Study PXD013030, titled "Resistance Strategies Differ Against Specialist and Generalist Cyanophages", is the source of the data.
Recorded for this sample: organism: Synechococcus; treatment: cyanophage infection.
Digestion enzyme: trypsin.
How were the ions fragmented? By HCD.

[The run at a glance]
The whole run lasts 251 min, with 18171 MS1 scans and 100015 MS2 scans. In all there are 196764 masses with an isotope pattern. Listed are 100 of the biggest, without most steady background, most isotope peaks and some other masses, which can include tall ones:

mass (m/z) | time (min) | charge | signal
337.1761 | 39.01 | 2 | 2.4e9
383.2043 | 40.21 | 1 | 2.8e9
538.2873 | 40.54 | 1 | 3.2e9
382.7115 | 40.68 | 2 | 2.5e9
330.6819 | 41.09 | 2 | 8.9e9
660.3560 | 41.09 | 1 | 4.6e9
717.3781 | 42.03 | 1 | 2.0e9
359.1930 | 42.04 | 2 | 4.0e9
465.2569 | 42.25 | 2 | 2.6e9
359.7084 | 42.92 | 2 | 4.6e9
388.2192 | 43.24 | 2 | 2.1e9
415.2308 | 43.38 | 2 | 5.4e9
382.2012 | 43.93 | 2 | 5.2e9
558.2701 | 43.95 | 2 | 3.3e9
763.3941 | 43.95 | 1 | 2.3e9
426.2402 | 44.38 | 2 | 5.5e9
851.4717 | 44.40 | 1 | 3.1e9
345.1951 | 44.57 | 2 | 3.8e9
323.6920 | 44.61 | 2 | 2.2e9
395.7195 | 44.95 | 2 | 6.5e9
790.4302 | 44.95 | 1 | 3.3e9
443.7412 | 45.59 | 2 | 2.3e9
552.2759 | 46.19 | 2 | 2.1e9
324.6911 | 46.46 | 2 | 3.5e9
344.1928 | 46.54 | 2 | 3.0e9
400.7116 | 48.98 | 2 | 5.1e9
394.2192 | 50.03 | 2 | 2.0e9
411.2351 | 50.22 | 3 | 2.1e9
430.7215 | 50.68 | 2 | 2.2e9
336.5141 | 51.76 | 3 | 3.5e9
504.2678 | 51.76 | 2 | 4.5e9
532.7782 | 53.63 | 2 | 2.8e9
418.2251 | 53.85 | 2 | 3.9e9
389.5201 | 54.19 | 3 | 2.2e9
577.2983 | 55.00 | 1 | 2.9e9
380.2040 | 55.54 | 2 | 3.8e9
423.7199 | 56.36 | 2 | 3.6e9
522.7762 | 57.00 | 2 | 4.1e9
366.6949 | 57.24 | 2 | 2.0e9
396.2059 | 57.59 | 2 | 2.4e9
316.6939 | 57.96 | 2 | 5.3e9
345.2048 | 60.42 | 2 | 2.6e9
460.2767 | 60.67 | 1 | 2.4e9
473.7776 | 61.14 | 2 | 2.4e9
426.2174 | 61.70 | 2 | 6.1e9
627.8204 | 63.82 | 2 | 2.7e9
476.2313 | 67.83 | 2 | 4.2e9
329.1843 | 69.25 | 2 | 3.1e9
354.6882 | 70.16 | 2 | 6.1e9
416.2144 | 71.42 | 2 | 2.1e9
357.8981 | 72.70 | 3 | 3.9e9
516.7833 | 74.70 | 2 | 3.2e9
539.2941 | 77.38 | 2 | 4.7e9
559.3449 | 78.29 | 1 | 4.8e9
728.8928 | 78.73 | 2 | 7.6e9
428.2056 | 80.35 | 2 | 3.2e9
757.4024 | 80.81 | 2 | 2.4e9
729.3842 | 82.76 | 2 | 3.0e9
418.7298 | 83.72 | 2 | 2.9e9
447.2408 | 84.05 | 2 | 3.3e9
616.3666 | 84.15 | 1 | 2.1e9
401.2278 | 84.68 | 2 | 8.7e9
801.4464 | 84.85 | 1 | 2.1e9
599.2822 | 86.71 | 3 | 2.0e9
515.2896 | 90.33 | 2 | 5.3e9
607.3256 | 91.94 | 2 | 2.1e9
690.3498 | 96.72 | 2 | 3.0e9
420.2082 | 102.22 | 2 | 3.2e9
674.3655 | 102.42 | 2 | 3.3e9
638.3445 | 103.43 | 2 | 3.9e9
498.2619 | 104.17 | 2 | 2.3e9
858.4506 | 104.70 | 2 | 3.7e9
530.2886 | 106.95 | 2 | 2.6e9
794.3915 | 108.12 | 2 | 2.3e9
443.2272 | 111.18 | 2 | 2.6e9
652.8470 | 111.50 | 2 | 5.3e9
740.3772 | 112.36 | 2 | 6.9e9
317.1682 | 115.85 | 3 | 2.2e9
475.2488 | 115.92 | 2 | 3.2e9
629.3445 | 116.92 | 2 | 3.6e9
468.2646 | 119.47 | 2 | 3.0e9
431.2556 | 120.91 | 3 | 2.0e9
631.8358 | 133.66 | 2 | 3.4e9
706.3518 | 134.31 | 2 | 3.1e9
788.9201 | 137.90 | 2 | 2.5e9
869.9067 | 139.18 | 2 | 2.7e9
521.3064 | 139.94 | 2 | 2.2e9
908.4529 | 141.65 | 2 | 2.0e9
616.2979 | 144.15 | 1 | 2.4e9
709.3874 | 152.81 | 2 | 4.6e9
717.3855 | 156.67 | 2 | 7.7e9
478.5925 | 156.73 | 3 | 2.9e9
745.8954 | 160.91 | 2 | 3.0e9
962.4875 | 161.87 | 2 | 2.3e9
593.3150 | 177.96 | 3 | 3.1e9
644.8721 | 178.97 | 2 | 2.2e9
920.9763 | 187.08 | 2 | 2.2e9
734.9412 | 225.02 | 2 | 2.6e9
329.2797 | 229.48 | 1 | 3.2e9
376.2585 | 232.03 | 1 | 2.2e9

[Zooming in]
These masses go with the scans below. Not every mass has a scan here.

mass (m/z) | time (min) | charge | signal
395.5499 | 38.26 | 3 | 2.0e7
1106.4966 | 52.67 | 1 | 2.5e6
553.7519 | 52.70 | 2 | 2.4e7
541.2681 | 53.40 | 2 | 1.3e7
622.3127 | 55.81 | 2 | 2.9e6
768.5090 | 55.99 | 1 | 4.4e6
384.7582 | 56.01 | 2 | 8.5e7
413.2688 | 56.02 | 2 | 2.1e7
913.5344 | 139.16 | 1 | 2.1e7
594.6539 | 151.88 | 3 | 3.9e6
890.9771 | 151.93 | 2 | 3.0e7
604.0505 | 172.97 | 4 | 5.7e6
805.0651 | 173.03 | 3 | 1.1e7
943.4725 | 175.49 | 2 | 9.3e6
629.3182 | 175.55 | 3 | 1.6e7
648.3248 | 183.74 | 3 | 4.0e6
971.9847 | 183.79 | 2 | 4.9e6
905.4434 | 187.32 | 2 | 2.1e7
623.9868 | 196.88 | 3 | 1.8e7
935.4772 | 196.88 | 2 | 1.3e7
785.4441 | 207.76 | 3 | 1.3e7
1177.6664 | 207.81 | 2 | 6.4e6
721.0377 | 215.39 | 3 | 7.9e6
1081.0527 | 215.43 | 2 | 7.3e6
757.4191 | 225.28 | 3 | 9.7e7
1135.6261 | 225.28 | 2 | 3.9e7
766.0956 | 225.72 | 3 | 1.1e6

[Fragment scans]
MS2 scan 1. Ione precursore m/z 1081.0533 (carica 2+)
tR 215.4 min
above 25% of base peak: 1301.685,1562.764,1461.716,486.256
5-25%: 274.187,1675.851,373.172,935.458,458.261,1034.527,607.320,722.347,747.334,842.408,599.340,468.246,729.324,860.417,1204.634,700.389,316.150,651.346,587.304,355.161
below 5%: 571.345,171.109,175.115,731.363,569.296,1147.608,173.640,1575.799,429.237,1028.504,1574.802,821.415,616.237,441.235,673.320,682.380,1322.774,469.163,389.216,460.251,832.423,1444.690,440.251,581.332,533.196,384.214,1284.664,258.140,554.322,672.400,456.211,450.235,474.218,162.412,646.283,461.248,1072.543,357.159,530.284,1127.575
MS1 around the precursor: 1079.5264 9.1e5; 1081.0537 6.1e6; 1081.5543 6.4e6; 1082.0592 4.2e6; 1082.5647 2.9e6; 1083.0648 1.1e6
Explained peaks: 274.187 (y2+ +VR) | 389.216 (y3+ +D) | 460.251 (y4+ +A) | 607.320 (y5+ +F) | 722.347 (y6+ +D) | 821.415 (y7+ +V) | 935.458 (y8+ +N) | 1034.527 (y9+ +V) | 1147.608 (y10+ +L) | 1204.634 (y11+ +G) | 1301.685 (y12+ +P) | 651.346 (y12++) | 1461.716 (y13+ +C(cam)) | 731.363 (y13++) | 1562.764 (y14+ +T) | 1675.851 (y15+ +I) | 373.172 (b4+) | 486.256 (b5+ +I) | 599.340 (b6+ +I) | 700.389 (b7+ +T) | 860.417 (b8+ +C(cam)) | 1127.575 (b11+ +PGL) | 1284.664 (y12-NH3+) | 1444.690 (y13-NH3+) | 355.161 (b4-H2O+) | 468.246 (b5-H2O+) | 581.332 (b6-H2O+) | 682.380 (b7-H2O+) | 842.408 (b8-H2O+) | 458.261 (a5+) | 571.345 (a6+) | 832.423 (a8+) | 1072.543 (precursor-NH3++) | 316.150 (internal-ISD) | 429.237 (internal-ISDI)
Leading candidate: GISDIITC(cam)PGLVNVDFADVR (0.99)

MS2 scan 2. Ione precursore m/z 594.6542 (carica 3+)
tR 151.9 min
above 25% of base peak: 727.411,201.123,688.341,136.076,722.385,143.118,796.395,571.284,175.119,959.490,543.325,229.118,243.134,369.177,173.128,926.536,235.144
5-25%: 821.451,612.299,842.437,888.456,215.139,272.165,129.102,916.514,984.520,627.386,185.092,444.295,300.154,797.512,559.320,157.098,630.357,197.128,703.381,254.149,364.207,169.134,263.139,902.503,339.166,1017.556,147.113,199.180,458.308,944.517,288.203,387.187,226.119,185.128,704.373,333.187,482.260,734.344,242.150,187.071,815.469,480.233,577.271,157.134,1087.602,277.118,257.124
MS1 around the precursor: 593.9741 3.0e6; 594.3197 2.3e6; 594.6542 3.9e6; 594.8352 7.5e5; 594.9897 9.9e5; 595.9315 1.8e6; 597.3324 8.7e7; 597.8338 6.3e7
Explained peaks: 175.119 (y1+ +R) | 333.187 (y3+ +SA) | 543.325 (y5+ +PL) | 272.165 (y5++) | 630.357 (y6+ +S) | 727.411 (y7+ +P) | 364.207 (y7++) | 842.437 (y8+ +D) | 201.123 (b2+ +SL) | 173.128 (a2+) | 482.260 (internal-PSPLS) | 612.299 (internal-PVSNVD)
Leading candidate: SLIEPVSNVDPSPLSAR with an M+1 precursor (0.90)

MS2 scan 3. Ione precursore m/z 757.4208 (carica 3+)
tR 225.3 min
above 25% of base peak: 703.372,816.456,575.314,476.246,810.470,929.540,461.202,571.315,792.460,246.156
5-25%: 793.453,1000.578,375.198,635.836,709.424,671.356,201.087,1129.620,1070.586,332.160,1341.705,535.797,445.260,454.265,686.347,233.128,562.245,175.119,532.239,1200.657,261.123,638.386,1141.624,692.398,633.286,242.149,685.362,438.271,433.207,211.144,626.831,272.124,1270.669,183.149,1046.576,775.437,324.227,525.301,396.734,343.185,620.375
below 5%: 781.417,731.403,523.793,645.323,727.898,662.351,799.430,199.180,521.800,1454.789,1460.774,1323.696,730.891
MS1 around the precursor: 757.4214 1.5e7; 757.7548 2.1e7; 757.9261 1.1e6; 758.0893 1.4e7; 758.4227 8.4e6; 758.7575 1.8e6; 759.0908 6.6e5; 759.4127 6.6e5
Explained peaks: 175.119 (y1+ +R) | 246.156 (y2+ +A) | 375.198 (y3+ +E) | 476.246 (y4+ +T) | 575.314 (y5+ +V) | 703.372 (y6+ +Q) | 816.456 (y7+ +L) | 929.540 (y8+ +L) | 1000.578 (y9+ +A) | 1129.620 (y10+ +E) | 1200.657 (y11+ +A) | 1460.774 (y13+ +PY) | 730.891 (y13++) | 781.417 (y14++ +T) | 211.144 (b2+ +PL) | 324.227 (b3+ +L) | 438.271 (b4+ +N) | 525.301 (b5+ +S) | 638.386 (b6+ +L) | 709.424 (b7+ +A) | 810.470 (b8+ +T) | 1070.586 (b10+ +PY) | 1141.624 (b11+ +A) | 1270.669 (b12+ +E) | 1341.705 (b13+ +A) | 1454.789 (b14+ +L) | 685.362 (y6-H2O+) | 686.347 (y6-NH3+) | 343.185 (y6-H2O++) | 799.430 (y7-NH3+) | 620.375 (b6-H2O+) | 692.398 (b7-NH3+) | 792.460 (b8-H2O+) | 1323.696 (b13-H2O+) | 183.149 (a2+) | 201.087 (internal-AE) | 233.128 (internal-PY-CO) | 242.149 (internal-LQ) | 261.123 (internal-PY) | 272.124 (internal-AEA) | 332.160 (internal-PYA) | 433.207 (internal-ATPY) | 461.202 (internal-PYAE) | 532.239 (internal-PYAEA) | 645.323 (internal-PYAEAL)
Leading candidate: PLLNSLATPYAEALLQVTEAR (0.99)

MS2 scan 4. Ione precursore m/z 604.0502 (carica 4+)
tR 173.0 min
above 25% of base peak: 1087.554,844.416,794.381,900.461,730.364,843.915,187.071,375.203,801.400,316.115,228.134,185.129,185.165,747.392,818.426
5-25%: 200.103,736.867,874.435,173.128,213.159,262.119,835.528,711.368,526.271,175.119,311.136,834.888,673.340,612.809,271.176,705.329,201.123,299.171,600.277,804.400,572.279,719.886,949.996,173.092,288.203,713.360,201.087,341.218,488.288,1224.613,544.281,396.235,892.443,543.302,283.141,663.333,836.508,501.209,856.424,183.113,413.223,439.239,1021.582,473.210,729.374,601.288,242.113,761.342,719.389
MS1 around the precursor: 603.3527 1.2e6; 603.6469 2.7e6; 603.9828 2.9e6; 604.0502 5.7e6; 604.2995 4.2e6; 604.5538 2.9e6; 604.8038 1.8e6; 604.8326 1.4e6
Explained peaks: 175.119 (y1+ +R) | 413.223 (y3+ +HT) | 705.329 (y5+ +YE) | 804.400 (y6+ +V) | 1087.554 (y9+ +PSV) | 544.281 (y9++) | 1224.613 (y10+ +H) | 612.809 (y10++) | 663.333 (y11++ +T) | 736.867 (y12++ +F) | 794.381 (y13++ +D) | 843.915 (y14++ +V) | 900.461 (y15++ +L) | 949.996 (y16++ +V) | 187.071 (b2+ +DA) | 316.115 (b3+ +E) | 200.103 (internal-AGA) | 228.134 (internal-GAV) | 299.171 (internal-AGAV) | 341.218 (internal-GAVL) | 501.209 (internal-DFTH) | 844.416 (y14++ iso1)
Leading candidate: DAEAGAVLVDFTHPSVVYEHTR (0.99)

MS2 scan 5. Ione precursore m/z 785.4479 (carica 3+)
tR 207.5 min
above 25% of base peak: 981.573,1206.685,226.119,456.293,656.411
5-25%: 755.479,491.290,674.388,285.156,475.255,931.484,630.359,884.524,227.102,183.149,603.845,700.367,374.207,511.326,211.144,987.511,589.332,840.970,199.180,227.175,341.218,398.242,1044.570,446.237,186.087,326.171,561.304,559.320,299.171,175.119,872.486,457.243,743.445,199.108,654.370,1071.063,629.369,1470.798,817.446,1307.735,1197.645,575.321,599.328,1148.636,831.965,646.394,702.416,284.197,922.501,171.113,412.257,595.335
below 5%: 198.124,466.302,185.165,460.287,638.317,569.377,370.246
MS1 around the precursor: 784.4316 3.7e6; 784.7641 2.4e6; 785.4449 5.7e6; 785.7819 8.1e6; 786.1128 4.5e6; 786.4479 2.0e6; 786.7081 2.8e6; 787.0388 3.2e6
Explained peaks: 175.119 (y1+ +R) | 456.293 (y4+ +PAL) | 569.377 (y5+ +I) | 656.411 (y6+ +S) | 755.479 (y7+ +V) | 981.573 (y9+ +PE) | 491.290 (y9++) | 1206.685 (y11+ +PQ) | 603.845 (y11++) | 1307.735 (y12+ +T) | 654.370 (y12++) | 840.970 (y15++ +PIY) | 922.501 (y16++ +Y) | 285.156 (b3+ +VGQ) | 398.242 (b4+ +I) | 511.326 (b5+ +L) | 674.388 (b6+ +Y) | 884.524 (b8+ +PI) | 1148.636 (b10+ +YT) | 1470.798 (b13+ +PQP) | 595.335 (y11-NH3++) | 831.965 (y15-H2O++) | 370.246 (a4+) | 646.394 (a6+) | 171.113 (internal-TP-CO) | 183.149 (internal-PI-CO) | 186.087 (internal-GQ) | 198.124 (internal-PQ-CO) | 199.108 (internal-TP) | 199.180 (internal-IL-CO) | 211.144 (internal-PI) | 226.119 (internal-PQ) | 227.102 (internal-PE) | 227.175 (internal-IL) | 299.171 (internal-GQI) | 326.171 (internal-PEV) | 374.207 (internal-LYP) | 412.257 (internal-GQIL) | 475.255 (internal-PIYT) | 638.317 (internal-PQPEVS) | 700.367 (internal-PIYTPQ)
Leading candidate: VGQILYPIYTPQPEVSIPALR (0.90)

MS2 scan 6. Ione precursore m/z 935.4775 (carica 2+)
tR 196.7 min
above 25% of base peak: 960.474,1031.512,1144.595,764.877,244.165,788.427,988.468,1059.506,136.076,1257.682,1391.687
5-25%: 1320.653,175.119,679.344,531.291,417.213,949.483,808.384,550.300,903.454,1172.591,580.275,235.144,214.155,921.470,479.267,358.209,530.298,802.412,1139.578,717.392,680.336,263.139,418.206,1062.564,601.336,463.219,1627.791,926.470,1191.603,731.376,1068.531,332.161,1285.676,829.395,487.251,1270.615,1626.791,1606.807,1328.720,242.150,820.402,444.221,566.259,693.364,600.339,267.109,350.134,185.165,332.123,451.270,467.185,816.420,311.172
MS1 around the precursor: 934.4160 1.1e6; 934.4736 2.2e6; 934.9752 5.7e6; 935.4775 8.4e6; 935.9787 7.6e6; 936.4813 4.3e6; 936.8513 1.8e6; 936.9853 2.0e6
Explained peaks: 244.165 (y2+ +PK) | 358.209 (y3+ +N) | 487.251 (y4+ +E) | 600.339 (y5+ +I) | 731.376 (y6+ +M) | 802.412 (y7+ +A) | 949.483 (y8+ +F) | 1062.564 (y9+ +I) | 1191.603 (y10+ +E) | 1320.653 (y11+ +E) | 1391.687 (y12+ +A) | 764.877 (y13++ +H) | 829.395 (y14++ +E) | 479.267 (b4+) | 550.300 (b5+ +A) | 679.344 (b6+ +E) | 808.384 (b7+ +E) | 921.470 (b8+ +I) | 1068.531 (b9+ +F) | 1139.578 (b10+ +A) | 1270.615 (b11+ +M) | 1626.791 (b14+ +IEN) | 820.402 (y14-H2O++) | 903.454 (b8-H2O+) | 185.165 (a2+) | 451.270 (a4+) | 926.470 (precursor-H2O++) | 1627.791 (b14+ iso1)
Leading candidate: VLEHAEEIFAMIENPK (0.99)

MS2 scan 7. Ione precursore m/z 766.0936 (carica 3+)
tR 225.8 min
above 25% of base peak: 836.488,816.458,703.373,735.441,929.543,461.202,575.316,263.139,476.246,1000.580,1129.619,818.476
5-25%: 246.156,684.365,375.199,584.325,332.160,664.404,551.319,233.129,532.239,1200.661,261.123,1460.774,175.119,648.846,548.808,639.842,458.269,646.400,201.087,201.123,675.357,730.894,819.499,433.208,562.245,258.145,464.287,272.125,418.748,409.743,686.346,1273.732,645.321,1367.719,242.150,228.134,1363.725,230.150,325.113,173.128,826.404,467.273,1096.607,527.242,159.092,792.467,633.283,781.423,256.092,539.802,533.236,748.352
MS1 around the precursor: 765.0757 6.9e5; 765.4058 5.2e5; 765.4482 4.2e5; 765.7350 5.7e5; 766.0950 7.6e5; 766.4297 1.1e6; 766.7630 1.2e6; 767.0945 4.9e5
Explained peaks: -
Leading candidate: unassigned

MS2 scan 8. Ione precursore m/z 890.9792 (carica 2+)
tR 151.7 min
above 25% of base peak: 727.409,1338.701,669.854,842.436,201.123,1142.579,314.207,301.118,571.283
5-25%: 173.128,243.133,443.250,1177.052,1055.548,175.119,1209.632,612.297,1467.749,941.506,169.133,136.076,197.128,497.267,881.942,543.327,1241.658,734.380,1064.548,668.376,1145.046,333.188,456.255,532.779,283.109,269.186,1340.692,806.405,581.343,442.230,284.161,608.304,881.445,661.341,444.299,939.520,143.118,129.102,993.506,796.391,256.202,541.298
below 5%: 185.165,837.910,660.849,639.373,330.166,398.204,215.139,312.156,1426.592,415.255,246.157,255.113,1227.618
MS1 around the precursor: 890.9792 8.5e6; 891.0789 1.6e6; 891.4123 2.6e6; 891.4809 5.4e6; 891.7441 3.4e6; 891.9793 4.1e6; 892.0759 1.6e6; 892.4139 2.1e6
Explained peaks: 175.119 (y1+ +R) | 246.157 (y2+ +A) | 333.188 (y3+ +S) | 543.327 (y5+ +PL) | 727.409 (y7+ +PS) | 842.436 (y8+ +D) | 941.506 (y9+ +V) | 1055.548 (y10+ +N) | 1142.579 (y11+ +S) | 1241.658 (y12+ +V) | 1338.701 (y13+ +P) | 669.854 (y13++) | 1467.749 (y14+ +E) | 734.380 (y14++) | 201.123 (b2+ +SL) | 314.207 (b3+ +I) | 443.250 (b4+ +E) | 639.373 (b6+ +PV) | 939.520 (b9+ +SNV) | 660.849 (y13-H2O++) | 661.341 (y13-NH3++) | 173.128 (a2+) | 415.255 (a4+) | 169.133 (internal-PV-CO) | 197.128 (internal-PV) | 215.139 (internal-IE-CO) | 243.133 (internal-IE) | 284.161 (internal-PVS) | 312.156 (internal-VDP) | 398.204 (internal-PVSN) | 612.297 (internal-PVSNVD)
Leading candidate: SLIEPVSNVDPSPLSAR (0.99)

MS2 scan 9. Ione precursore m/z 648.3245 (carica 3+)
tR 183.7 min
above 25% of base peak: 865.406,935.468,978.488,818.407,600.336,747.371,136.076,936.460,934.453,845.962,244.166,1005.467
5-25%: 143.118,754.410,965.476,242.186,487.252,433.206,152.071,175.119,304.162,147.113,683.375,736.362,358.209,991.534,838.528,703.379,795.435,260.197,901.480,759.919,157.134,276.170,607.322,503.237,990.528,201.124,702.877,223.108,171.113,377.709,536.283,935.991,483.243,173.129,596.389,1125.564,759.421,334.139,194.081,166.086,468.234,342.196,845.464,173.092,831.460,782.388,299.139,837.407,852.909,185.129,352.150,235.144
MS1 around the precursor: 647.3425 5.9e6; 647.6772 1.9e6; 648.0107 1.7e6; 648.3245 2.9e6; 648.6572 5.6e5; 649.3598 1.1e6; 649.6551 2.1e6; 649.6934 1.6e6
Explained peaks: 147.113 (y1+ +K) | 244.166 (y2+ +P) | 358.209 (y3+ +N) | 487.252 (y4+ +E) | 600.336 (y5+ +I) | 747.371 (y6+ +M(ox)) | 818.407 (y7+ +A) | 965.476 (y8+ +F) | 483.243 (y8++) | 536.283 (b4+) | 607.322 (b5+ +A) | 304.162 (b5++) | 736.362 (b6+ +E) | 865.406 (b7+ +E) | 433.206 (b7++) | 978.488 (b8+ +I) | 1125.564 (b9+ +F) | 683.375 (y6-CH4SO+) | 754.410 (y7-CH4SO+) | 901.480 (y8-CH4SO+) | 242.186 (a2+) | 837.407 (a7+)
Leading candidate: (cam)-VLEHAEEIFAM(ox)IENPK (0.35) / VLEH(cam)AEEIFAM(ox)IENPK (0.30) / VLE(cam)HAEEIFAM(ox)IENPK (0.05)
Same sequence; the site is what is uncertain.

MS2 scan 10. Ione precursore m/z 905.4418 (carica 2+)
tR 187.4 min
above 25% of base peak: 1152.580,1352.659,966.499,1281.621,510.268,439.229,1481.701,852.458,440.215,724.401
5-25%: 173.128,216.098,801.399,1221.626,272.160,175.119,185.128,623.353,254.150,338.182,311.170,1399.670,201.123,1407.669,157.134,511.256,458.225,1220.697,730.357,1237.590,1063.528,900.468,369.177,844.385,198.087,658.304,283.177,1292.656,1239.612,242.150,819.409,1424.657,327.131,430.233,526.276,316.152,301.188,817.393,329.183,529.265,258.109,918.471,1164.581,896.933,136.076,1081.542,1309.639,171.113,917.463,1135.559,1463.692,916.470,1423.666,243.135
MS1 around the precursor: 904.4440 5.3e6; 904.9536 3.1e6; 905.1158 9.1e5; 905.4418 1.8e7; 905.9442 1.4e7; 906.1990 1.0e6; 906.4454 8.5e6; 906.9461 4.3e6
Explained peaks: 175.119 (y1+ +R) | 338.182 (y2+ +Y) | 439.229 (y3+ +T) | 510.268 (y4+ +A) | 623.353 (y5+ +L) | 724.401 (y6+ +T) | 852.458 (y7+ +Q) | 966.499 (y8+ +N) | 1152.580 (y9+ +W) | 1281.621 (y10+ +E) | 1352.659 (y11+ +A) | 1481.701 (y12+ +E) | 216.098 (b3+ +GAS) | 329.183 (b4+ +L) | 458.225 (b5+ +E) | 529.265 (b6+ +A) | 658.304 (b7+ +E) | 844.385 (b8+ +W) | 1135.559 (y9-NH3+) | 1463.692 (y12-H2O+) | 198.087 (b3-H2O+) | 311.170 (b4-H2O+) | 440.215 (b5-H2O+) | 511.256 (b6-H2O+) | 301.188 (a4+) | 430.233 (a5+) | 896.933 (precursor-NH3++) | 157.134 (internal-LA-CO) | 173.128 (internal-SL-CO) | 185.128 (internal-LA) | 201.123 (internal-SL) | 243.135 (internal-LE) | 254.150 (internal-ASL-H2O) | 272.160 (internal-ASL) | 136.076 (Y immonium)
Leading candidate: GASLEAEWNQTLATYR (0.99)

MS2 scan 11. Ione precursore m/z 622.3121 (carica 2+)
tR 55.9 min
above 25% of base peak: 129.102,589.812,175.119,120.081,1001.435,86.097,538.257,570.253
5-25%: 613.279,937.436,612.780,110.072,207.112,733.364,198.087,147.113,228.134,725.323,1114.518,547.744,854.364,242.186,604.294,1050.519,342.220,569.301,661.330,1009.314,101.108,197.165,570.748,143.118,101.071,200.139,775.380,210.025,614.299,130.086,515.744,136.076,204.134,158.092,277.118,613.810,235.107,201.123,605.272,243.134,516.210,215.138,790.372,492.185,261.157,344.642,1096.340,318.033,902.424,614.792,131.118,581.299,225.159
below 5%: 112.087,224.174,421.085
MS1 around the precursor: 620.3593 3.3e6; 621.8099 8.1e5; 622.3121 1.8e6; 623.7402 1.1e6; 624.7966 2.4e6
Explained peaks: 175.119 (y1+ +R) | 725.323 (y6+) | 854.364 (y7+ +E) | 1001.435 (y8+ +F) | 1114.518 (y9+ +L) | 242.186 (b2+ +KL) | 158.092 (y1-NH3+) | 661.330 (y6-CH4SO+) | 790.372 (y7-CH4SO+) | 937.436 (y8-CH4SO+) | 1050.519 (y9-CH4SO+) | 224.174 (b2-H2O+) | 225.159 (b2-NH3+) | 101.108 (a1+) | 589.812 (precursor-CH4SO++) | 86.097 (L/I immonium) | 101.071 (Q immonium) | 112.087 (R-NH3 immonium) | 120.081 (F immonium)
Leading candidate: KLFESQTSM(ox)R with an M+1 precursor (0.99)

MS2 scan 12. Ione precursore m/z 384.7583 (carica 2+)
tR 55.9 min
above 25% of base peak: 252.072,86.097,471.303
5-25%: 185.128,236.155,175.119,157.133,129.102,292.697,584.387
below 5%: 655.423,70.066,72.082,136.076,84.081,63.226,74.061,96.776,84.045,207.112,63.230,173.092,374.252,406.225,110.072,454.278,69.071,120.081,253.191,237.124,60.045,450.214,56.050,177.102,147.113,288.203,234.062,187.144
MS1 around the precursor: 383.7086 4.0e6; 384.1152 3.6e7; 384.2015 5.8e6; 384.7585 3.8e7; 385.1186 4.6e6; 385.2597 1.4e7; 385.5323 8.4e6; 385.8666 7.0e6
Explained peaks: 175.119 (y1+ +R) | 374.252 (y3+ +AK) | 471.303 (y4+ +P) | 236.155 (y4++) | 584.387 (y5+ +I) | 292.697 (y5++) | 655.423 (y6+ +A) | 185.128 (b2+ +IA) | 454.278 (y4-NH3+) | 157.133 (a2+) | 70.066 (P immonium) | 84.081 (K-NH3 immonium) | 86.097 (L/I immonium)
Leading candidate: IAIPAKR (0.95)

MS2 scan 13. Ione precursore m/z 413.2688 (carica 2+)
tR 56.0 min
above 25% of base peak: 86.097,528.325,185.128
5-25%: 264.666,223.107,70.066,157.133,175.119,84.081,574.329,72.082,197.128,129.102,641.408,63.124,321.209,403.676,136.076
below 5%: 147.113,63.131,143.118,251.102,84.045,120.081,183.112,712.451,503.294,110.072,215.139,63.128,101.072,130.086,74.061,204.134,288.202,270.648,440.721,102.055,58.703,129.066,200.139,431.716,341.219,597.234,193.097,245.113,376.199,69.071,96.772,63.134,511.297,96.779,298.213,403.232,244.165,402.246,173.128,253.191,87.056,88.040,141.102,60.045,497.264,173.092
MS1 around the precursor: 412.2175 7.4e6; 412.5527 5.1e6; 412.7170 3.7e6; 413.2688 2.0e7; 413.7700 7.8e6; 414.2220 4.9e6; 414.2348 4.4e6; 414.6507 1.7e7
Explained peaks: -
Leading candidate: unassigned

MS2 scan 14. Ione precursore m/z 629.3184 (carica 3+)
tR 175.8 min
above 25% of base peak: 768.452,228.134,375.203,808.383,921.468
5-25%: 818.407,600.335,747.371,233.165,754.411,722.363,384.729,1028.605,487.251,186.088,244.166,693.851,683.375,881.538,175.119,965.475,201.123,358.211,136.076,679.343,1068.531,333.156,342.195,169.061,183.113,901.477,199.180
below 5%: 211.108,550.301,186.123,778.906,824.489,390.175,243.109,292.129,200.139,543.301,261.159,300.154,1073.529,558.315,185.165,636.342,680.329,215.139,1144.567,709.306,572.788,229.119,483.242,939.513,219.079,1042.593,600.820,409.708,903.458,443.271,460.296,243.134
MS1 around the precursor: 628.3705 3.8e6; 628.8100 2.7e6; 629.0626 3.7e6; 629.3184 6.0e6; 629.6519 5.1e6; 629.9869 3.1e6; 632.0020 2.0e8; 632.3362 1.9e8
Compared with scan 6, this peptide measures about 15.99 Da heavier. Shared peaks include that scan's b6+, b7+, b8+, b9+, y2+, y3+, y4+ and y5+. Shifted by that mass: scan 6's y6+ to 747.371, y7+ to 818.407, y8+ to 965.475.
Explained peaks: 244.166 (y2+ +PK) | 358.211 (y3+ +N) | 487.251 (y4+ +E) | 600.335 (y5+ +I) | 747.371 (y6+ +M(ox)) | 818.407 (y7+ +A) | 409.708 (y7++) | 965.475 (y8+ +F) | 483.242 (y8++) | 550.301 (b5+) | 679.343 (b6+ +E) | 808.383 (b7+ +E) | 921.468 (b8+ +I) | 1068.531 (b9+ +F) | 683.375 (y6-CH4SO+) | 754.411 (y7-CH4SO+) | 901.477 (y8-CH4SO+) | 903.458 (b8-H2O+) | 185.165 (a2+)
Leading candidate: VLEHAEEIFAM(ox)IENPK (0.99)

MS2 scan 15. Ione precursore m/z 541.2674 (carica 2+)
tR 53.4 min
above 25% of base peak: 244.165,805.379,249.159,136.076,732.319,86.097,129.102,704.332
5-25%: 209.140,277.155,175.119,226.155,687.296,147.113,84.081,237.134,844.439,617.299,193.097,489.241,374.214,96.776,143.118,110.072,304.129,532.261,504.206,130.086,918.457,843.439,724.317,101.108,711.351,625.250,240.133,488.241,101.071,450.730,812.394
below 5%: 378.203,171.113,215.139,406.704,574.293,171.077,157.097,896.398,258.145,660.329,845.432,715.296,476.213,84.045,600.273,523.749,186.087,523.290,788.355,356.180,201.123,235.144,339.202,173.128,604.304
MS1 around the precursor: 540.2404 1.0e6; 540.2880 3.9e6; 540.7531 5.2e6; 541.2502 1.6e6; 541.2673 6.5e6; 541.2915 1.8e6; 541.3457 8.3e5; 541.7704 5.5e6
Explained peaks: 175.119 (y1+ +R) | 374.214 (y3+ +AQ) | 489.241 (y4+ +D) | 617.299 (y5+ +Q) | 704.332 (y6+ +S) | 805.379 (y7+ +T) | 918.457 (y8+ +L) | 277.155 (b2+ +YL) | 378.203 (b3+ +T) | 600.273 (y5-NH3+) | 788.355 (y7-NH3+) | 450.730 (y8-H2O++) | 249.159 (a2+) | 532.261 (precursor-H2O++) | 215.139 (internal-LT) | 84.045 (Q-NH3 immonium) | 86.097 (L/I immonium) | 101.071 (Q immonium) | 136.076 (Y immonium)
Leading candidate: YLTSQDAQR (0.99)

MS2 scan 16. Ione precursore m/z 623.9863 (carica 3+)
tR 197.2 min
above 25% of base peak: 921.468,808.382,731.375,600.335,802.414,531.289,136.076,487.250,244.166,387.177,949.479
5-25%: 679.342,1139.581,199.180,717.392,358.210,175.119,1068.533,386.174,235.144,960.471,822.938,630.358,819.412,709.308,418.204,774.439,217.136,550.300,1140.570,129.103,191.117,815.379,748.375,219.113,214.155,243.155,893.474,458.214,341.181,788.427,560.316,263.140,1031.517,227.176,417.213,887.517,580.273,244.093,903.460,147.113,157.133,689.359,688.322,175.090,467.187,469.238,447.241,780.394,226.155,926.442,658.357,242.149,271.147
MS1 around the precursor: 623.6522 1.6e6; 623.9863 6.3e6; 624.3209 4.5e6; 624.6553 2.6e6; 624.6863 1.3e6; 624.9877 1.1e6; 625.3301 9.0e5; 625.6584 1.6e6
The same neutral mass as scan 6, at another charge and at about the same time. Shared peaks include that scan's b10+, y2+, y3+, y4+, y5+, y6+, y7+ and y8+.
Explained peaks: 147.113 (y1+ +K) | 244.166 (y2+ +P) | 358.210 (y3+ +N) | 487.250 (y4+ +E) | 600.335 (y5+ +I) | 731.375 (y6+ +M) | 802.414 (y7+ +A) | 949.479 (y8+ +F) | 550.300 (b5+) | 679.342 (b6+ +E) | 808.382 (b7+ +E) | 921.468 (b8+ +I) | 1068.533 (b9+ +F) | 1139.581 (b10+ +A) | 129.103 (y1-H2O+) | 226.155 (y2-H2O+) | 341.181 (y3-NH3+) | 469.238 (y4-H2O+) | 903.460 (b8-H2O+) | 893.474 (a8+) | 191.117 (internal-FA-CO) | 219.113 (internal-FA) | 244.093 (internal-EN) | 467.187 (internal-EHAE)
Leading candidate: VLEHAEEIFAMIENPK (0.99)

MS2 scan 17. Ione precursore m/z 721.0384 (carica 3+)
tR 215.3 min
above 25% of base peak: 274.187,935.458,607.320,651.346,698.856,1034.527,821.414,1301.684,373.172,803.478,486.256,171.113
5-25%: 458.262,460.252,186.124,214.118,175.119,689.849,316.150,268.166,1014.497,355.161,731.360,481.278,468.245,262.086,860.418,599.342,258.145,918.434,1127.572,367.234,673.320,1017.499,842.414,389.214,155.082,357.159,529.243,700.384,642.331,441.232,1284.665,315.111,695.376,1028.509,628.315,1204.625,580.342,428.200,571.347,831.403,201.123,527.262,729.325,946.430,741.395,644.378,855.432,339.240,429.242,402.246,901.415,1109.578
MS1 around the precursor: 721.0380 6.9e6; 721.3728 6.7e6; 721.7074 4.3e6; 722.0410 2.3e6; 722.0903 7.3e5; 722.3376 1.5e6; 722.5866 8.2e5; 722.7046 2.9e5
The same neutral mass as scan 1, at another charge and at about the same time. Recurring here: scan 1's y5+, y7+, y8+, y9+, y11+, y12+, y12++ and y13++.
Explained peaks: 175.119 (y1+ +R) | 274.187 (y2+ +V) | 389.214 (y3+ +D) | 460.252 (y4+ +A) | 607.320 (y5+ +F) | 821.414 (y7+ +VD) | 935.458 (y8+ +N) | 1034.527 (y9+ +V) | 1204.625 (y11+ +GL) | 1301.684 (y12+ +P) | 651.346 (y12++) | 731.360 (y13++ +C(cam)) | 171.113 (b2+ +GI) | 258.145 (b3+ +S) | 373.172 (b4+ +D) | 486.256 (b5+ +I) | 599.342 (b6+ +I) | 700.384 (b7+ +T) | 860.418 (b8+ +C(cam)) | 1014.497 (b10+ +PG) | 1127.572 (b11+ +L) | 918.434 (y8-NH3+) | 1017.499 (y9-NH3+) | 1284.665 (y12-NH3+) | 355.161 (b4-H2O+) | 468.245 (b5-H2O+) | 842.414 (b8-H2O+) | 458.262 (a5+) | 571.347 (a6+) | 155.082 (internal-PG) | 186.124 (internal-VN-CO) | 201.123 (internal-IS) | 214.118 (internal-VN) | 262.086 (internal-TC(cam)) | 268.166 (internal-PGL) | 315.111 (internal-C(cam)PG) | 316.150 (internal-ISD) | 367.234 (internal-PGLV) | 481.278 (internal-PGLVN) | 580.342 (internal-PGLVNV)
Leading candidate: GISDIITC(cam)PGLVNVDFADVR (0.99)

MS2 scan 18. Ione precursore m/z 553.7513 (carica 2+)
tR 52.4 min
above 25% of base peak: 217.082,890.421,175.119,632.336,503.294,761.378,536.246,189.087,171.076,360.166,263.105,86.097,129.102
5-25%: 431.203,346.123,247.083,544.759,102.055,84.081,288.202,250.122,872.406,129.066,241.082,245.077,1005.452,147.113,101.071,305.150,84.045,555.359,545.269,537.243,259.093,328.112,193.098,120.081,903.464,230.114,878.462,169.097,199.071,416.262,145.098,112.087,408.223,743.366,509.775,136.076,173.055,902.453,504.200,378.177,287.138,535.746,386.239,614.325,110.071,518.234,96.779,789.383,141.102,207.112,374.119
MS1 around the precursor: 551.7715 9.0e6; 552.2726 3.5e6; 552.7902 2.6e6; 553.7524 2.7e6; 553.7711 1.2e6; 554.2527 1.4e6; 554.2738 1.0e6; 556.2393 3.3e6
Explained peaks: 175.119 (y1+ +R) | 288.202 (y2+ +L) | 416.262 (y3+ +Q) | 503.294 (y4+ +S) | 632.336 (y5+ +E) | 761.378 (y6+ +E) | 890.421 (y7+ +E) | 1005.452 (y8+ +D) | 217.082 (b2+ +TD) | 346.123 (b3+ +E) | 614.325 (y5-H2O+) | 743.366 (y6-H2O+) | 872.406 (y7-H2O+) | 199.071 (b2-H2O+) | 328.112 (b3-H2O+) | 189.087 (a2+) | 241.082 (internal-EE-H2O) | 245.077 (internal-DE) | 259.093 (internal-EE) | 374.119 (internal-DEE) | 84.045 (E-H2O immonium) | 86.097 (L/I immonium) | 101.071 (Q immonium) | 102.055 (E immonium) | 112.087 (R-NH3 immonium)
Leading candidate: TDEEESQLR (0.99)

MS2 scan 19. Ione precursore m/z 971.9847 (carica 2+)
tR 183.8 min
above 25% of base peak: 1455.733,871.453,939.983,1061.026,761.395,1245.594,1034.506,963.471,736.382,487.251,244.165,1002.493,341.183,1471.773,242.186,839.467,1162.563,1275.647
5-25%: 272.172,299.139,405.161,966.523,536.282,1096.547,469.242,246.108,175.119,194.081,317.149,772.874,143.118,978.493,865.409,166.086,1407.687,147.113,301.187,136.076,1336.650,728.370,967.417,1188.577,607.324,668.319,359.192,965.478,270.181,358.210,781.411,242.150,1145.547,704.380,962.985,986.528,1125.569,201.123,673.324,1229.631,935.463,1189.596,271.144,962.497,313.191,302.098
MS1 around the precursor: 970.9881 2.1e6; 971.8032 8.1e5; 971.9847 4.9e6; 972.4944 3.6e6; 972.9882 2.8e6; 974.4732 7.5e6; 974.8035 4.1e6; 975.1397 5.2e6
Explained peaks: 147.113 (y1+ +K) | 244.165 (y2+ +P) | 358.210 (y3+ +N) | 487.251 (y4+ +E) | 965.478 (y8+) | 1336.650 (y11+ +EEI) | 1407.687 (y12+ +A) | 772.874 (y13++ +H) | 270.181 (b2+ +(cam)-VL) | 536.282 (b4+ +EH) | 607.324 (b5+ +A) | 865.409 (b7+ +EE) | 978.493 (b8+ +I) | 1125.569 (b9+ +F) | 341.183 (y3-NH3+) | 469.242 (y4-H2O+) | 1189.596 (y10-H2O+) | 242.186 (a2+) | 939.983 (precursor-CH4SO++) | 962.985 (precursor-H2O++) | 963.471 (precursor-NH3++)
Leading candidate: (cam)-VLEHAEEIFAM(ox)IENPK (0.50)

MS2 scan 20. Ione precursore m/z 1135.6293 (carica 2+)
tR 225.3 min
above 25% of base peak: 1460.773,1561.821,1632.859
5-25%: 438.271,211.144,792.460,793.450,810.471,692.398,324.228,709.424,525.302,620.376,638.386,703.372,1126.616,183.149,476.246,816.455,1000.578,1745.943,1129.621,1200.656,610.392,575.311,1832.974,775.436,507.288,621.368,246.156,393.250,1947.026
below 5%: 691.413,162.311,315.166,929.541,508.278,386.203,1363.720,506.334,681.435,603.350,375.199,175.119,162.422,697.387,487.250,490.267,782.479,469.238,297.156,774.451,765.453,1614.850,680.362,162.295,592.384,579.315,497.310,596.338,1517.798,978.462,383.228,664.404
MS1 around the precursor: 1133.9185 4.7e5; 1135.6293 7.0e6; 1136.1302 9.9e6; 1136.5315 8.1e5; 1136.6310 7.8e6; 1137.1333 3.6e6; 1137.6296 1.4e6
Same neutral mass as scan 3, in a different charge state and at about the same time. The peaks in common include scan 3's y5+, y6+, y7+, y8+, y9+, y10+, y11+ and y13+.
Explained peaks: 175.119 (y1+ +R) | 246.156 (y2+ +A) | 375.199 (y3+ +E) | 476.246 (y4+ +T) | 575.311 (y5+ +V) | 703.372 (y6+ +Q) | 816.455 (y7+ +L) | 929.541 (y8+ +L) | 1000.578 (y9+ +A) | 1129.621 (y10+ +E) | 1200.656 (y11+ +A) | 1363.720 (y12+ +Y) | 1460.773 (y13+ +P) | 1561.821 (y14+ +T) | 1632.859 (y15+ +A) | 1745.943 (y16+ +L) | 1832.974 (y17+ +S) | 1947.026 (y18+ +N) | 211.144 (b2+ +PL) | 324.228 (b3+ +L) | 438.271 (b4+ +N) | 525.302 (b5+ +S) | 638.386 (b6+ +L) | 709.424 (b7+ +A) | 810.471 (b8+ +T) | 1614.850 (y15-H2O+) | 507.288 (b5-H2O+) | 508.278 (b5-NH3+) | 620.376 (b6-H2O+) | 691.413 (b7-H2O+) | 692.398 (b7-NH3+) | 792.460 (b8-H2O+) | 793.450 (b8-NH3+) | 183.149 (a2+) | 497.310 (a5+) | 610.392 (a6+) | 782.479 (a8+) | 1126.616 (precursor-H2O++) | 297.156 (internal-LNS-H2O) | 315.166 (internal-LNS) | 383.228 (internal-LATP) | 386.203 (internal-NSLA)
Leading candidate: PLLNSLATPYAEALLQVTEAR (0.99)

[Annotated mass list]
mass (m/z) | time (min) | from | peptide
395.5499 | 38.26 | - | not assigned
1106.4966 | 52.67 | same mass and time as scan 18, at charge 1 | TDEEESQLR
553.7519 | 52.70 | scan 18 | TDEEESQLR
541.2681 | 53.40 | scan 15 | YLTSQDAQR
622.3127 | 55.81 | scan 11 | KLFESQTSM(ox)R with an M+1 precursor
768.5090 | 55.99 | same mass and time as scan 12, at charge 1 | IAIPAKR
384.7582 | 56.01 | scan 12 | IAIPAKR
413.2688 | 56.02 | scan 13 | not assigned
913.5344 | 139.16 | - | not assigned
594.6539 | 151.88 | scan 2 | SLIEPVSNVDPSPLSAR with an M+1 precursor
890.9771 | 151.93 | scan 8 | SLIEPVSNVDPSPLSAR
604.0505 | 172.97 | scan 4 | DAEAGAVLVDFTHPSVVYEHTR
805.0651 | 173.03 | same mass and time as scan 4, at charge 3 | DAEAGAVLVDFTHPSVVYEHTR
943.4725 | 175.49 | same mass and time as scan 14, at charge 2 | VLEHAEEIFAM(ox)IENPK
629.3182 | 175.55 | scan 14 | VLEHAEEIFAM(ox)IENPK
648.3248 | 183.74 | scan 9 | (cam)-VLEHAEEIFAM(ox)IENPK (only a guess)
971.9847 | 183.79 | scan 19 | (cam)-VLEHAEEIFAM(ox)IENPK (only a guess)
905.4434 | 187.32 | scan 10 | GASLEAEWNQTLATYR
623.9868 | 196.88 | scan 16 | VLEHAEEIFAMIENPK
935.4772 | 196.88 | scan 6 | VLEHAEEIFAMIENPK
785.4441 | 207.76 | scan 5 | VGQILYPIYTPQPEVSIPALR
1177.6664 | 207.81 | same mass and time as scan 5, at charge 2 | VGQILYPIYTPQPEVSIPALR
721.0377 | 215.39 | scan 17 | GISDIITC(cam)PGLVNVDFADVR
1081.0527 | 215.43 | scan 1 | GISDIITC(cam)PGLVNVDFADVR
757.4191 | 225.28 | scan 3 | PLLNSLATPYAEALLQVTEAR
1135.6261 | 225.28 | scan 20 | PLLNSLATPYAEALLQVTEAR
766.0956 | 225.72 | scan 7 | not assigned